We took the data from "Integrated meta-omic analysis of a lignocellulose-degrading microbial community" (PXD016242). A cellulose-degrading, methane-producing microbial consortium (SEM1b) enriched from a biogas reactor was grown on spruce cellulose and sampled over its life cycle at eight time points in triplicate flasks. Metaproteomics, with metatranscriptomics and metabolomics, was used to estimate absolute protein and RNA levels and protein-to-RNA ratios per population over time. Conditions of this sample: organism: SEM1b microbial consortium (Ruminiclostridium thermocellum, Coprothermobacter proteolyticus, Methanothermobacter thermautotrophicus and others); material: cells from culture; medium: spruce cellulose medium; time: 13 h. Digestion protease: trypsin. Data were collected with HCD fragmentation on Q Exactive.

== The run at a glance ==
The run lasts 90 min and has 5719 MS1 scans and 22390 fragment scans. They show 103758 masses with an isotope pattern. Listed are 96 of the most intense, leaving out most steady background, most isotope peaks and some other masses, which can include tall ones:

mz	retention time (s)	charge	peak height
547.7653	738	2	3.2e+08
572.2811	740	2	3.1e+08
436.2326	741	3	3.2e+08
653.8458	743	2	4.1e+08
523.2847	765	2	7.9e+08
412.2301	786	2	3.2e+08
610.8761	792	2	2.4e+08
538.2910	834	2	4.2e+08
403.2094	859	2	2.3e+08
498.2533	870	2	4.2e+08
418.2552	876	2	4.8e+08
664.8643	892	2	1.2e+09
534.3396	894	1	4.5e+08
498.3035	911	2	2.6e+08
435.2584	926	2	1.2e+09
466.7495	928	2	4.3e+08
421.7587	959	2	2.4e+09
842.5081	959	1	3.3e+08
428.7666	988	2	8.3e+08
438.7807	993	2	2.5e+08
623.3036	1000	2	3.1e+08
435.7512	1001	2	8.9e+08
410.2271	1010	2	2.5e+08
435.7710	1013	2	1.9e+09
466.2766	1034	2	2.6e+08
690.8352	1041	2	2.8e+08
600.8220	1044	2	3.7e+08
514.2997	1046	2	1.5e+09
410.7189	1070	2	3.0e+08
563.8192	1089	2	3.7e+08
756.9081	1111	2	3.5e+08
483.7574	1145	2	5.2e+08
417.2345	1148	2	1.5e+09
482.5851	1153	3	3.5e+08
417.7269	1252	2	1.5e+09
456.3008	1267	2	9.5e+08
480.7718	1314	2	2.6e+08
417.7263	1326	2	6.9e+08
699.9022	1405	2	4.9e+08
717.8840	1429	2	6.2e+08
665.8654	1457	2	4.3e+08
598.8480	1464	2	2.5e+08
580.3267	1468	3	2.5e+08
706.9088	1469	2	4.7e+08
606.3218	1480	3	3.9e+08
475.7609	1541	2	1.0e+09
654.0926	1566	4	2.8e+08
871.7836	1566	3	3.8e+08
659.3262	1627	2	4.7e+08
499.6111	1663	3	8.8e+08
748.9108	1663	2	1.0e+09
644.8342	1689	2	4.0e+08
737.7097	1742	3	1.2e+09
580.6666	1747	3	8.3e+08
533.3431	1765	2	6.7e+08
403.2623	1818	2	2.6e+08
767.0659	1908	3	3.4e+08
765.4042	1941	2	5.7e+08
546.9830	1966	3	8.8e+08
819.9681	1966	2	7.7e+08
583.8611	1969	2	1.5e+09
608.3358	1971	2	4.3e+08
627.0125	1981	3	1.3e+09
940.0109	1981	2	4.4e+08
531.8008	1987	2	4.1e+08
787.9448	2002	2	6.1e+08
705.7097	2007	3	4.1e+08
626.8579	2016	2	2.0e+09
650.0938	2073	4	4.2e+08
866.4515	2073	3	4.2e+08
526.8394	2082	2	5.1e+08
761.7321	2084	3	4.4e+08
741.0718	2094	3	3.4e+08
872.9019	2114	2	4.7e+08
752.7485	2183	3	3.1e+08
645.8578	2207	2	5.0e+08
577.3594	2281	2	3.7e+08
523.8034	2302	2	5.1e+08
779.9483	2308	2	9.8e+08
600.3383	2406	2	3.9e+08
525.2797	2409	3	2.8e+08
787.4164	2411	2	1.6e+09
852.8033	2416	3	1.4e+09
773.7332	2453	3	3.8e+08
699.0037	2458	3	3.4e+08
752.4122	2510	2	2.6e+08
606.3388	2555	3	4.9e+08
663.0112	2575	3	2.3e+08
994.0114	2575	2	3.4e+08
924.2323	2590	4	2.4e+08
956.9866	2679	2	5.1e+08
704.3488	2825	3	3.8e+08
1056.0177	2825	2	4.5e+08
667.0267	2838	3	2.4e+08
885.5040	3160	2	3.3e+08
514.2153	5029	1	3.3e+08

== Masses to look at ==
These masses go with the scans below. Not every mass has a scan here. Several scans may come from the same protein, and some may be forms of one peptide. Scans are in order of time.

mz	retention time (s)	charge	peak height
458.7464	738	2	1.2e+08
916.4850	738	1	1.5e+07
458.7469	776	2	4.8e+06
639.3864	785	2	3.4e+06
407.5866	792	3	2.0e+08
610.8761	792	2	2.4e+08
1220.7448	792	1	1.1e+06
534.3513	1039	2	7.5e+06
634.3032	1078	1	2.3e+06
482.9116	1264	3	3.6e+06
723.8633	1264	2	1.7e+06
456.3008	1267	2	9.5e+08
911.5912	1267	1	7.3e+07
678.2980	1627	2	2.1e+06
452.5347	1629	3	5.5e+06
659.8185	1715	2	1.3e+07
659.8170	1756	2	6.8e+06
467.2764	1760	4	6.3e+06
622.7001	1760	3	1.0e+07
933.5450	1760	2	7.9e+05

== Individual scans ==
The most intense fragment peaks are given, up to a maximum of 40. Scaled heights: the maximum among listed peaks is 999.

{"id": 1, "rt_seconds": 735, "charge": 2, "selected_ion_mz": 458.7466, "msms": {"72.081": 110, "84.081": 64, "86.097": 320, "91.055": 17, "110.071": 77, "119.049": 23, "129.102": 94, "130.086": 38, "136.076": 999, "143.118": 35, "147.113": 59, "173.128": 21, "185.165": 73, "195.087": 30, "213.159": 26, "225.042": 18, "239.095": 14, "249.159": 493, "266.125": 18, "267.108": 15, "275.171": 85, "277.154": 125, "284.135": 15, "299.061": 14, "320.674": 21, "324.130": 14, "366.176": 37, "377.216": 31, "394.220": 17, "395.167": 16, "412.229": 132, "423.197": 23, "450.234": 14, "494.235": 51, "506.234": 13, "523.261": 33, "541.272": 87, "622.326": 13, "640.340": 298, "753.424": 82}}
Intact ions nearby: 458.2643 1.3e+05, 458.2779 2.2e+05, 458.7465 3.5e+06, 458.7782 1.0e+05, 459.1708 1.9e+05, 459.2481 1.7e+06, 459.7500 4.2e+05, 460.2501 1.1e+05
Annotated peaks: 147.113: y1 | 275.171: y3 | 412.229: y4 | 541.272: y5 | 640.340: y6 | 320.674: y6(2+) | 753.424: y7 | 377.216: y7(2+) | 277.154: b2 | 129.102: y1-H2O | 130.086: y1-NH3 | 394.220: y4-H2O | 523.261: y5-H2O | 622.326: y6-H2O | 249.159: a2 | 450.234: p-NH3(2+) | 185.165: internal LV-CO | 195.087: internal HG | 213.159: internal LV | 266.125: internal HGA | 267.108: internal EH | 324.130: internal EHG | 366.176: internal VEH | 395.167: internal EHGA | 423.197: internal VEHG | 72.081: Imm-V | 84.081: Imm-K-NH3 | 86.097: Imm-L/I | 110.071: Imm-H | 136.076: Imm-Y
Likeliest peptide: YLVEHGAK
Chance of being right: 99%
Protein: Phosphoglycerate kinase (pgk, A3DBQ0, Acetivibrio thermocellus)

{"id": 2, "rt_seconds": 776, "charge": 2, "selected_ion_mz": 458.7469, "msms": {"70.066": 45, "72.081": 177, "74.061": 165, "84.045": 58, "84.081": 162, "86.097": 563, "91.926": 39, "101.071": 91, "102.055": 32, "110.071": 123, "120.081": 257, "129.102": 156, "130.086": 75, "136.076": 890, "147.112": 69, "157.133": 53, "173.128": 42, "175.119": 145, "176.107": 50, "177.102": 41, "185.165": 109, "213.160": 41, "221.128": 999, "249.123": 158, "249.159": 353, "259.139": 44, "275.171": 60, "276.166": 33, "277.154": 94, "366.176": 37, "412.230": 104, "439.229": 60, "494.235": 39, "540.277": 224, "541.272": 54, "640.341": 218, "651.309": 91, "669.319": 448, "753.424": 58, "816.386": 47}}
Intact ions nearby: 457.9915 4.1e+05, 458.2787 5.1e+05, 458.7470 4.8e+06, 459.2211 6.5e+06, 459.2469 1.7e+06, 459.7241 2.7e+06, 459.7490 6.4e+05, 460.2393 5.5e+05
The same precursor as scan 1. The peaks in common include scan 1's b2, y1, y3, y4, y5, y6 and y7.
Annotated peaks: 147.112: y1 | 275.171: y3 | 412.230: y4 | 541.272: y5 | 640.341: y6 | 753.424: y7 | 277.154: b2 | 129.102: y1-H2O | 130.086: y1-NH3 | 249.159: a2 | 185.165: internal LV-CO | 213.160: internal LV | 366.176: internal VEH | 72.081: Imm-V | 84.045: Imm-E-H2O | 84.081: Imm-K-NH3 | 86.097: Imm-L/I | 102.055: Imm-E | 110.071: Imm-H | 136.076: Imm-Y
Likeliest peptide: YLVEHGAK
Chance of being right: 95%
Protein: Phosphoglycerate kinase (pgk, A3DBQ0, Acetivibrio thermocellus)
Probably co-isolated: TFETYTR/2 at m/z 459.22, with 175.119: y1 | 249.123: b2 | 276.166: y2 | 439.229: y3 | 540.277: y4 | 669.319: y5 | 816.386: y6

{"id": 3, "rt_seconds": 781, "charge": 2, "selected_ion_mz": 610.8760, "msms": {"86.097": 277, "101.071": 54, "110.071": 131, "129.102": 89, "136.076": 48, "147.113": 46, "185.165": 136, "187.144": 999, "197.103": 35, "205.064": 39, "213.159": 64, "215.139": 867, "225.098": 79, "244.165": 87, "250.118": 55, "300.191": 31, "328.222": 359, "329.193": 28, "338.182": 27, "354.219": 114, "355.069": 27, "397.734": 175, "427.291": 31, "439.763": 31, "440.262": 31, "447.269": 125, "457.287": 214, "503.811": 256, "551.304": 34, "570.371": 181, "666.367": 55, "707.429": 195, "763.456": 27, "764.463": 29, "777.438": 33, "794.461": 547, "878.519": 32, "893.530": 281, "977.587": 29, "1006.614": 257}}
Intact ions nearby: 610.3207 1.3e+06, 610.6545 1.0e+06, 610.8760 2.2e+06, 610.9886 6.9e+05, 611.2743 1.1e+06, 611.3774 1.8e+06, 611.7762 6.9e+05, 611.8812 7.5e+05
Annotated peaks: 147.113: y1 | 244.165: y2 | 457.287: y4 | 570.371: y5 | 707.429: y6 | 354.219: y6(2+) | 794.461: y7 | 397.734: y7(2+) | 893.530: y8 | 447.269: y8(2+) | 1006.614: y9 | 503.811: y9(2+) | 215.139: b2 | 328.222: b3 | 427.291: b4 | 764.463: b7 | 977.587: b9 | 129.102: y1-H2O | 440.262: y4-NH3 | 777.438: y7-NH3 | 187.144: a2 | 185.165: internal LV-CO | 197.103: internal SH-CO | 213.159: internal LV | 225.098: internal SH | 300.191: internal LVS | 338.182: internal SHL | 86.097: Imm-L/I | 110.071: Imm-H
Likeliest peptide: TILVSHLGRPK
Chance of being right: 99%
Protein: Phosphoglycerate kinase (pgk, A3DBQ0, Acetivibrio thermocellus)

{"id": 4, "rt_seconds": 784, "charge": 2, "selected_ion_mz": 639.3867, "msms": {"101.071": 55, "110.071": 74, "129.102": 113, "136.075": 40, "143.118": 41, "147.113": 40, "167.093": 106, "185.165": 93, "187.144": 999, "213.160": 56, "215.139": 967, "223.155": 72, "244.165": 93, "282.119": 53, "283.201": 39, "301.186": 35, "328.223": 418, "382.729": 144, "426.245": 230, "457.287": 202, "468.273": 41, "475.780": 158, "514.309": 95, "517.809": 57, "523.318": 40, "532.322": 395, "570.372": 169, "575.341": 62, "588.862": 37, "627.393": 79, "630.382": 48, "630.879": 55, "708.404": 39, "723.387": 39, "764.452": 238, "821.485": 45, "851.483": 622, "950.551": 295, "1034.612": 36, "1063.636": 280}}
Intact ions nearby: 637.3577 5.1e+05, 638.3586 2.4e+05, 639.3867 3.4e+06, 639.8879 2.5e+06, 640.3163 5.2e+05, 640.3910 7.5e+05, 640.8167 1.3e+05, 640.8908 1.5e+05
Relative to scan 3, the neutral mass is about 57.02 Da heavier. The peaks in common include scan 3's b2, b3, y1, y2, y4 and y5. Shifted by that mass, divided by the ion's charge: that scan's b7 to 821.485, b9 to 1034.612, y6 to 764.452, y6(2+) to 382.729, y7 to 851.483.
Annotated peaks: 147.113: y1 | 244.165: y2 | 457.287: y4 | 570.372: y5 | 764.452: y6 | 382.729: y6(2+) | 851.483: y7 | 426.245: y7(2+) | 950.551: y8 | 475.780: y8(2+) | 1063.636: y9 | 532.322: y9(2+) | 588.862: y10(2+) | 215.139: b2 | 328.223: b3 | 708.404: b6 | 821.485: b7 | 1034.612: b9 | 517.809: b9(2+) | 129.102: y1-H2O | 523.318: y9-H2O(2+) | 187.144: a2 | 630.382: p-H2O(2+) | 630.879: p-NH3(2+) | 185.165: internal LV-CO | 213.160: internal LV | 282.119: internal SH[+57.0215] | 110.071: Imm-H
Likeliest peptide: TILVSH[+57.0215]LGRPK
Chance of being right: 75%
Protein: Phosphoglycerate kinase (pgk, A3DBQ0, Acetivibrio thermocellus), if the peptide is right

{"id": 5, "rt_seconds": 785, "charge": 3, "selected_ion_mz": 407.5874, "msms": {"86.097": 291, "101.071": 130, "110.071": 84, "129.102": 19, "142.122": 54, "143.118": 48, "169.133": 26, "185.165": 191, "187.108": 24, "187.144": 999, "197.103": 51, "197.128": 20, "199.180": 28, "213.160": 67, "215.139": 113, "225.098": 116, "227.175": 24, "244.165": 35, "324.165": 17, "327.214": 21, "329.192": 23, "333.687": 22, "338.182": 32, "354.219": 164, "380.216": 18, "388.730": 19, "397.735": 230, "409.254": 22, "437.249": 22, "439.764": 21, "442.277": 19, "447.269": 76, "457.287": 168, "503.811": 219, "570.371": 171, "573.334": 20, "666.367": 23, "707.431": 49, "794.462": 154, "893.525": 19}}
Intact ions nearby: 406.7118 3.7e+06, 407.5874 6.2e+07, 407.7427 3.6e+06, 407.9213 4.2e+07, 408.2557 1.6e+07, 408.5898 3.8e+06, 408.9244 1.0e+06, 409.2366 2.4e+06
Same neutral mass as scan 3, at another charge and at about the same time. Recurring here: that scan's y5, y6, y6(2+), y7, y7(2+), y8, y8(2+) and y9(2+).
Annotated peaks: 244.165: y2 | 457.287: y4 | 570.371: y5 | 707.431: y6 | 354.219: y6(2+) | 794.462: y7 | 397.735: y7(2+) | 893.525: y8 | 447.269: y8(2+) | 503.811: y9(2+) | 215.139: b2 | 129.102: y1-H2O | 388.730: y7-H2O(2+) | 197.128: b2-H2O | 187.144: a2 | 185.165: internal LV-CO | 187.108: internal VS | 197.103: internal SH-CO | 199.180: internal IL-CO | 213.160: internal LV | 225.098: internal SH | 227.175: internal IL | 324.165: internal VSH | 327.214: internal LGR | 338.182: internal SHL | 437.249: internal LVSH | 86.097: Imm-L/I | 110.071: Imm-H
Likeliest peptide: TILVSHLGRPK
Chance of being right: 99%
Protein: Phosphoglycerate kinase (pgk, A3DBQ0, Acetivibrio thermocellus)

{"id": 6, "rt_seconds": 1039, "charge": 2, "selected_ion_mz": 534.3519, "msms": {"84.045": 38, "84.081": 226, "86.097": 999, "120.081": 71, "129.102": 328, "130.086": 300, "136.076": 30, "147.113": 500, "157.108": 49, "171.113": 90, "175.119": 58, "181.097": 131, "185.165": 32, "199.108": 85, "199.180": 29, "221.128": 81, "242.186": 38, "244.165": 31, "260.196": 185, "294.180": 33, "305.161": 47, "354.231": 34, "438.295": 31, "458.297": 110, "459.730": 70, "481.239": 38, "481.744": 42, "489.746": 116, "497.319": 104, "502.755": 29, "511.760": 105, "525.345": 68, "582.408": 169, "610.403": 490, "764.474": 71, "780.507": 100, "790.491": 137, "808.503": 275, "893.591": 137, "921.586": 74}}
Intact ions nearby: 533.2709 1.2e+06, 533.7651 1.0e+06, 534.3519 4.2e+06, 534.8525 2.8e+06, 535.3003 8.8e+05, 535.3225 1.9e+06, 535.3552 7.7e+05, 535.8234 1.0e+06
Annotated peaks: 147.113: y1 | 260.196: y2 | 458.297: y4 | 497.319: b5 | 610.403: b6 | 354.231: b7(2+) | 808.503: b8 | 921.586: b9 | 129.102: y1-H2O | 130.086: y1-NH3 | 242.186: y2-H2O | 790.491: b8-H2O | 582.408: a6 | 780.507: a8 | 893.591: a9 | 525.345: p-H2O(2+) | 171.113: internal PT-CO | 181.097: internal PT-H2O | 199.108: internal PT | 84.081: Imm-K-NH3 | 86.097: Imm-L/I
Likeliest peptide: RIVGALPTIK
Chance of being right: 99%
Protein: Phosphoglycerate kinase (pgk, A3DBQ0, Acetivibrio thermocellus)

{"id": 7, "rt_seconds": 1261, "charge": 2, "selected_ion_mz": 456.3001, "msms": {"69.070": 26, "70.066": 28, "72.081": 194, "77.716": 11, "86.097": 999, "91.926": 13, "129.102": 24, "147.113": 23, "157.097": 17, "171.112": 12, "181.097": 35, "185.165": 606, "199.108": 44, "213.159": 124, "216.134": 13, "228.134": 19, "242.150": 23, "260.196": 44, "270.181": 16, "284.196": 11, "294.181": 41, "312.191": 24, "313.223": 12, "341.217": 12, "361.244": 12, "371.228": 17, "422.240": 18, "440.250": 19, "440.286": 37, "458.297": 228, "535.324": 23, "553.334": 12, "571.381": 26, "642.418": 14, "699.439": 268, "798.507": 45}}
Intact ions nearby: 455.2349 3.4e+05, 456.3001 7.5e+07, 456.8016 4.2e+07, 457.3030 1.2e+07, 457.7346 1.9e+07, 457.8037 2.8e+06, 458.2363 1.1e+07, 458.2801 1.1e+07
Against scan 6, the neutral mass is about 156.10 Da lighter. Recurring here: scan 6's y1, y2 and y4. Shifted by that mass: that scan's b5 to 341.217 (b4 here).
Annotated peaks: 147.113: y1 | 260.196: y2 | 361.244: y3 | 458.297: y4 | 571.381: y5 | 642.418: y6 | 699.439: y7 | 798.507: y8 | 213.159: b2 | 270.181: b3 | 341.217: b4 | 129.102: y1-H2O | 440.286: y4-H2O | 185.165: a2 | 313.223: a4 | 157.097: internal VG | 171.112: internal PT-CO | 181.097: internal PT-H2O | 199.108: internal PT | 228.134: internal VGA | 242.150: internal GAL | 294.181: internal LPT-H2O | 312.191: internal LPT | 70.066: Imm-P | 72.081: Imm-V | 86.097: Imm-L/I
Likeliest peptide: IVGALPTIK
Chance of being right: 99%
Protein: Phosphoglycerate kinase (pgk, A3DBQ0, Acetivibrio thermocellus)

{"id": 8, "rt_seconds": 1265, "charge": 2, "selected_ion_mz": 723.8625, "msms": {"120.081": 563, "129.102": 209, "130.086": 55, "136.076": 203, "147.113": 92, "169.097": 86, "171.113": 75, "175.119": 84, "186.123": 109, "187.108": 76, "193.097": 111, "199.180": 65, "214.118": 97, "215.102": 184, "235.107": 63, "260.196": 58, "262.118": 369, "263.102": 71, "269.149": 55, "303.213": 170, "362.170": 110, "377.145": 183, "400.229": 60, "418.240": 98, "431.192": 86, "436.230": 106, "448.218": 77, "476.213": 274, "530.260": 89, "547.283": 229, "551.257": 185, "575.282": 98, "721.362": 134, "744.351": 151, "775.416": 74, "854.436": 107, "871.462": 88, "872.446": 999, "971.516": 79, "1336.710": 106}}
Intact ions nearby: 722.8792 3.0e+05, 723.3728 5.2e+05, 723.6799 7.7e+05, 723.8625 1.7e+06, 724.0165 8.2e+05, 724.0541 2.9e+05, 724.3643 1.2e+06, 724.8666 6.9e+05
Annotated peaks: 147.113: y1 | 303.213: y2 | 418.240: y3 | 547.283: y4 | 872.446: y7 | 971.516: y8 | 215.102: b2 | 362.170: b3 | 476.213: b4 | 575.282: b5 | 129.102: y1-H2O | 130.086: y1-NH3 | 400.229: y3-H2O | 530.260: y4-NH3 | 854.436: y7-H2O | 187.108: a2 | 448.218: a4 | 186.123: internal NV-CO | 214.118: internal NV | 235.107: internal DF-CO | 262.118: internal FN | 263.102: internal DF | 377.145: internal DFN | 120.081: Imm-F
Likeliest peptide: VDFNVPLDEN[+0.9840]RK
Chance of being right: 95%
Protein: Phosphoglycerate kinase (pgk, A3DBQ0, Acetivibrio thermocellus)

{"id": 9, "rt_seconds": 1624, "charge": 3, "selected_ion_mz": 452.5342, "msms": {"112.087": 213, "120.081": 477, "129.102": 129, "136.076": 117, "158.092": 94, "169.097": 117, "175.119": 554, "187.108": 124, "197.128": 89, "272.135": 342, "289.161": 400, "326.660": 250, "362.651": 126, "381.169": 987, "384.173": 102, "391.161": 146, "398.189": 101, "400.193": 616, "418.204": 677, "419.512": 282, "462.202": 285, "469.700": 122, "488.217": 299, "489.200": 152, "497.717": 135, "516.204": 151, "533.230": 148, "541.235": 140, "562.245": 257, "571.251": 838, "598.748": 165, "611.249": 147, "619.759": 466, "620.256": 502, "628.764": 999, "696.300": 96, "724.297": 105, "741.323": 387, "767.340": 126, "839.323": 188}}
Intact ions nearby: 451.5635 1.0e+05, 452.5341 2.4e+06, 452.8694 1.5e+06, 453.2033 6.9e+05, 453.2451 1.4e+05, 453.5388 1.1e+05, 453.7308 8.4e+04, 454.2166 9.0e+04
Annotated peaks: 175.119: y1 | 289.161: y2 | 418.204: y3 | 391.161: y6(2+) | 497.717: y8(2+) | 571.251: y9(2+) | 381.169: y9(3+) | 628.764: y10(2+) | 419.512: y10(3+) | 158.092: y1-NH3 | 272.135: y2-NH3 | 400.193: y3-H2O | 489.200: y8-NH3(2+) | 562.245: y9-H2O(2+) | 619.759: y10-H2O(2+) | 620.256: y10-NH3(2+) | 187.108: a2 | 197.128: internal VP | 112.087: Imm-R-NH3 | 120.081: Imm-F
Likeliest peptide: VDFNVPLDENR with a calcium ion in place of two protons (+37.947 Da); the site is not settled
Chance of being right: 90%
Protein: Phosphoglycerate kinase (pgk, A3DBQ0, Acetivibrio thermocellus)

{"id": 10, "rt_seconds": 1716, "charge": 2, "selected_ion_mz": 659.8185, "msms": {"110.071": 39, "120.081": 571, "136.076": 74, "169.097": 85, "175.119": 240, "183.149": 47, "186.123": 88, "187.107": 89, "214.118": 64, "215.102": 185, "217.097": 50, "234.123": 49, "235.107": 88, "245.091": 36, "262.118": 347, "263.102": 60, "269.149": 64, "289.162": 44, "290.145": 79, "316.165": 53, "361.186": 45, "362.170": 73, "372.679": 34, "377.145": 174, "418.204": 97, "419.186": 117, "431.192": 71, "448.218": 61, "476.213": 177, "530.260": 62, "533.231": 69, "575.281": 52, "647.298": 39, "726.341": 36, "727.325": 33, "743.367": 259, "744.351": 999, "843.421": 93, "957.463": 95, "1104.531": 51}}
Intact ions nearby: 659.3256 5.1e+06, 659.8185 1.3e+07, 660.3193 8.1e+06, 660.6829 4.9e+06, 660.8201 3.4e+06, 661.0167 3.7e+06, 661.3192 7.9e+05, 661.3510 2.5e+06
Against scan 8, the neutral mass is about 128.09 Da lighter. The peaks in common include scan 8's b2, b3, b4 and b5. Shifted by that mass: that scan's y3 to 290.145 (y2 here), y4 to 419.186 (y3 here), y7 to 744.351 (y6 here), y8 to 843.421 (y7 here).
Annotated peaks: 175.119: y1 | 290.145: y2 | 419.186: y3 | 647.298: y5 | 744.351: y6 | 372.679: y6(2+) | 843.421: y7 | 957.463: y8 | 1104.531: y9 | 215.102: b2 | 362.170: b3 | 476.213: b4 | 575.281: b5 | 726.341: y6-H2O | 727.325: y6-NH3 | 187.107: a2 | 448.218: a4 | 186.123: internal NV-CO | 214.118: internal NV | 234.123: internal FN-CO | 235.107: internal DF-CO | 262.118: internal FN | 263.102: internal DF | 361.186: internal FNV | 377.145: internal DFN | 120.081: Imm-F
Likeliest peptide: VDFNVPLDEN[+0.9840]R
Chance of being right: 70%
Protein: Phosphoglycerate kinase (pgk, A3DBQ0, Acetivibrio thermocellus), if the peptide is right

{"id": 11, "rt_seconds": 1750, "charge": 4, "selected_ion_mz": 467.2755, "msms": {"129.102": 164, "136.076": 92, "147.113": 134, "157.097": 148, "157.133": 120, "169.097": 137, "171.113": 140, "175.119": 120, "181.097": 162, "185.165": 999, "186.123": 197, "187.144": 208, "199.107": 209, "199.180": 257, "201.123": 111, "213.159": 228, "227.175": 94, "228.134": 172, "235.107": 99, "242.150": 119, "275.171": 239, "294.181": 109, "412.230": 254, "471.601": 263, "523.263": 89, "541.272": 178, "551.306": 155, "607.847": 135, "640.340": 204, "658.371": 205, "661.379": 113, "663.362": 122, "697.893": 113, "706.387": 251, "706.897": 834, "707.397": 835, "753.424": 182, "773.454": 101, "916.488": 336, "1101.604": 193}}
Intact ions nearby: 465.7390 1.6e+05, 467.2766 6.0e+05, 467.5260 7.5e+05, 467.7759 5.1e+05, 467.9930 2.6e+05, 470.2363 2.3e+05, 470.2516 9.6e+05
Against scan 2, the neutral mass is about 949.59 Da heavier. Shared peaks include scan 2's y1, y3, y4, y5, y6 and y7.
Annotated peaks: 147.113: y1 | 275.171: y3 | 412.230: y4 | 541.272: y5 | 181.097: y5(3+) | 640.340: y6 | 753.424: y7 | 916.488: y8 | 1101.604: y9 | 551.306: y9(2+) | 607.847: y10(2+) | 658.371: y11(2+) | 706.897: y12(2+) | 471.601: y12(3+) | 213.159: b2 | 129.102: y1-H2O | 201.123: y2-NH3 | 523.263: y5-H2O | 697.893: y12-H2O(2+) | 185.165: a2 | 157.097: internal VG | 171.113: internal PT-CO | 199.107: internal PT | 228.134: internal VGA | 242.150: internal GAL | 773.454: internal PTIK[+57.0215]YL | 136.076: Imm-Y | 707.397: y12(2+) M+1
Likeliest peptide: IVGALPTIK[+57.0215]YLVEHGAK
Chance of being right: 90%
Protein: Phosphoglycerate kinase (pgk, A3DBQ0, Acetivibrio thermocellus)

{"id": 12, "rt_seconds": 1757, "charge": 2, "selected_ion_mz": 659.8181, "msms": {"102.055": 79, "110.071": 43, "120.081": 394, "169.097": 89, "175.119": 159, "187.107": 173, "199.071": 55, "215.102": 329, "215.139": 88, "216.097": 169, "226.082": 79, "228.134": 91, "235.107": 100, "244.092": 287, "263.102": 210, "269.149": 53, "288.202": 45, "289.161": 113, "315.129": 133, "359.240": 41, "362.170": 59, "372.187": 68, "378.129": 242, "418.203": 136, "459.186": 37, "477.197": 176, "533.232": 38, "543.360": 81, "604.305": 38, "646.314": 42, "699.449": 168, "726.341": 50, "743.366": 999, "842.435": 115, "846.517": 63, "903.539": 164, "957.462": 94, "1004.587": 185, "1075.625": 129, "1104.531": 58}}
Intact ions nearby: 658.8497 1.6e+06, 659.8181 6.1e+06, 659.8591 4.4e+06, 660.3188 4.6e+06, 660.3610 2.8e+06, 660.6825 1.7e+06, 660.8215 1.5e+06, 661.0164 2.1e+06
Relative to scan 8, this peptide measures about 128.09 Da lighter. Recurring here: scan 8's b2 and b3. Shifted by that mass: that scan's y2 to 175.119 (y1 here).
Annotated peaks: 175.119: y1 | 289.161: y2 | 418.203: y3 | 533.232: y4 | 646.314: y5 | 743.366: y6 | 372.187: y6(2+) | 842.435: y7 | 957.462: y8 | 1104.531: y9 | 215.102: b2 | 362.170: b3 | 477.197: b4 | 726.341: y6-NH3 | 459.186: b4-H2O | 187.107: a2 | 216.097: internal EN-CO | 226.082: internal EN-H2O | 235.107: internal DF-CO | 244.092: internal EN | 263.102: internal DF | 378.129: internal DFN[+0.9840] | 102.055: Imm-E | 120.081: Imm-F
Likeliest peptide: VDFN[+0.9840]VPLDENR
Chance of being right: 99%
Protein: Phosphoglycerate kinase (pgk, A3DBQ0, Acetivibrio thermocellus)

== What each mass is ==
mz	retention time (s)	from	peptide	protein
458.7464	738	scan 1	YLVEHGAK	pgk
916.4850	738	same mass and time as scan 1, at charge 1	YLVEHGAK	pgk
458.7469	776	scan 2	YLVEHGAK	pgk
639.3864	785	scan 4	TILVSH[+57.0215]LGRPK (uncertain)	pgk, if the peptide is right
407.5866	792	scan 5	TILVSHLGRPK	pgk
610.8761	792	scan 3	TILVSHLGRPK	pgk
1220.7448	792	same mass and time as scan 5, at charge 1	TILVSHLGRPK	pgk
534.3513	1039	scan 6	RIVGALPTIK	pgk
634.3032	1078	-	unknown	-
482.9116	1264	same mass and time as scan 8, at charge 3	VDFNVPLDEN[+0.9840]RK	pgk
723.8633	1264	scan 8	VDFNVPLDEN[+0.9840]RK	pgk
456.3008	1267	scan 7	IVGALPTIK	pgk
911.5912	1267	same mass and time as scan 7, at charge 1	IVGALPTIK	pgk
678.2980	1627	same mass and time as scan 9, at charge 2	VDFNVPLDENR plus a calcium ion in place of two protons (+37.947 Da), site not determined	pgk
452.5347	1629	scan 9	VDFNVPLDENR with a calcium ion in place of two protons (+37.947 Da) (unlocalised)	pgk
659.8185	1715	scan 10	VDFNVPLDEN[+0.9840]R (uncertain)	pgk, if the peptide is right
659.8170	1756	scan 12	VDFN[+0.9840]VPLDENR	pgk
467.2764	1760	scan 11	IVGALPTIK[+57.0215]YLVEHGAK	pgk
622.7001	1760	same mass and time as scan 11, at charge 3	IVGALPTIK[+57.0215]YLVEHGAK	pgk
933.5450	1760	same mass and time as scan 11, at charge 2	IVGALPTIK[+57.0215]YLVEHGAK	pgk

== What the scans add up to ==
- Scans 1, 2, 3, 5, 6, 7, 8, 9, 11 and 12: 7 peptides of Phosphoglycerate kinase (pgk, A3DBQ0, Acetivibrio thermocellus). These scans cover residues 23-34 and 40-68 of its 397 residues. Scans 4 and 10 may belong here too.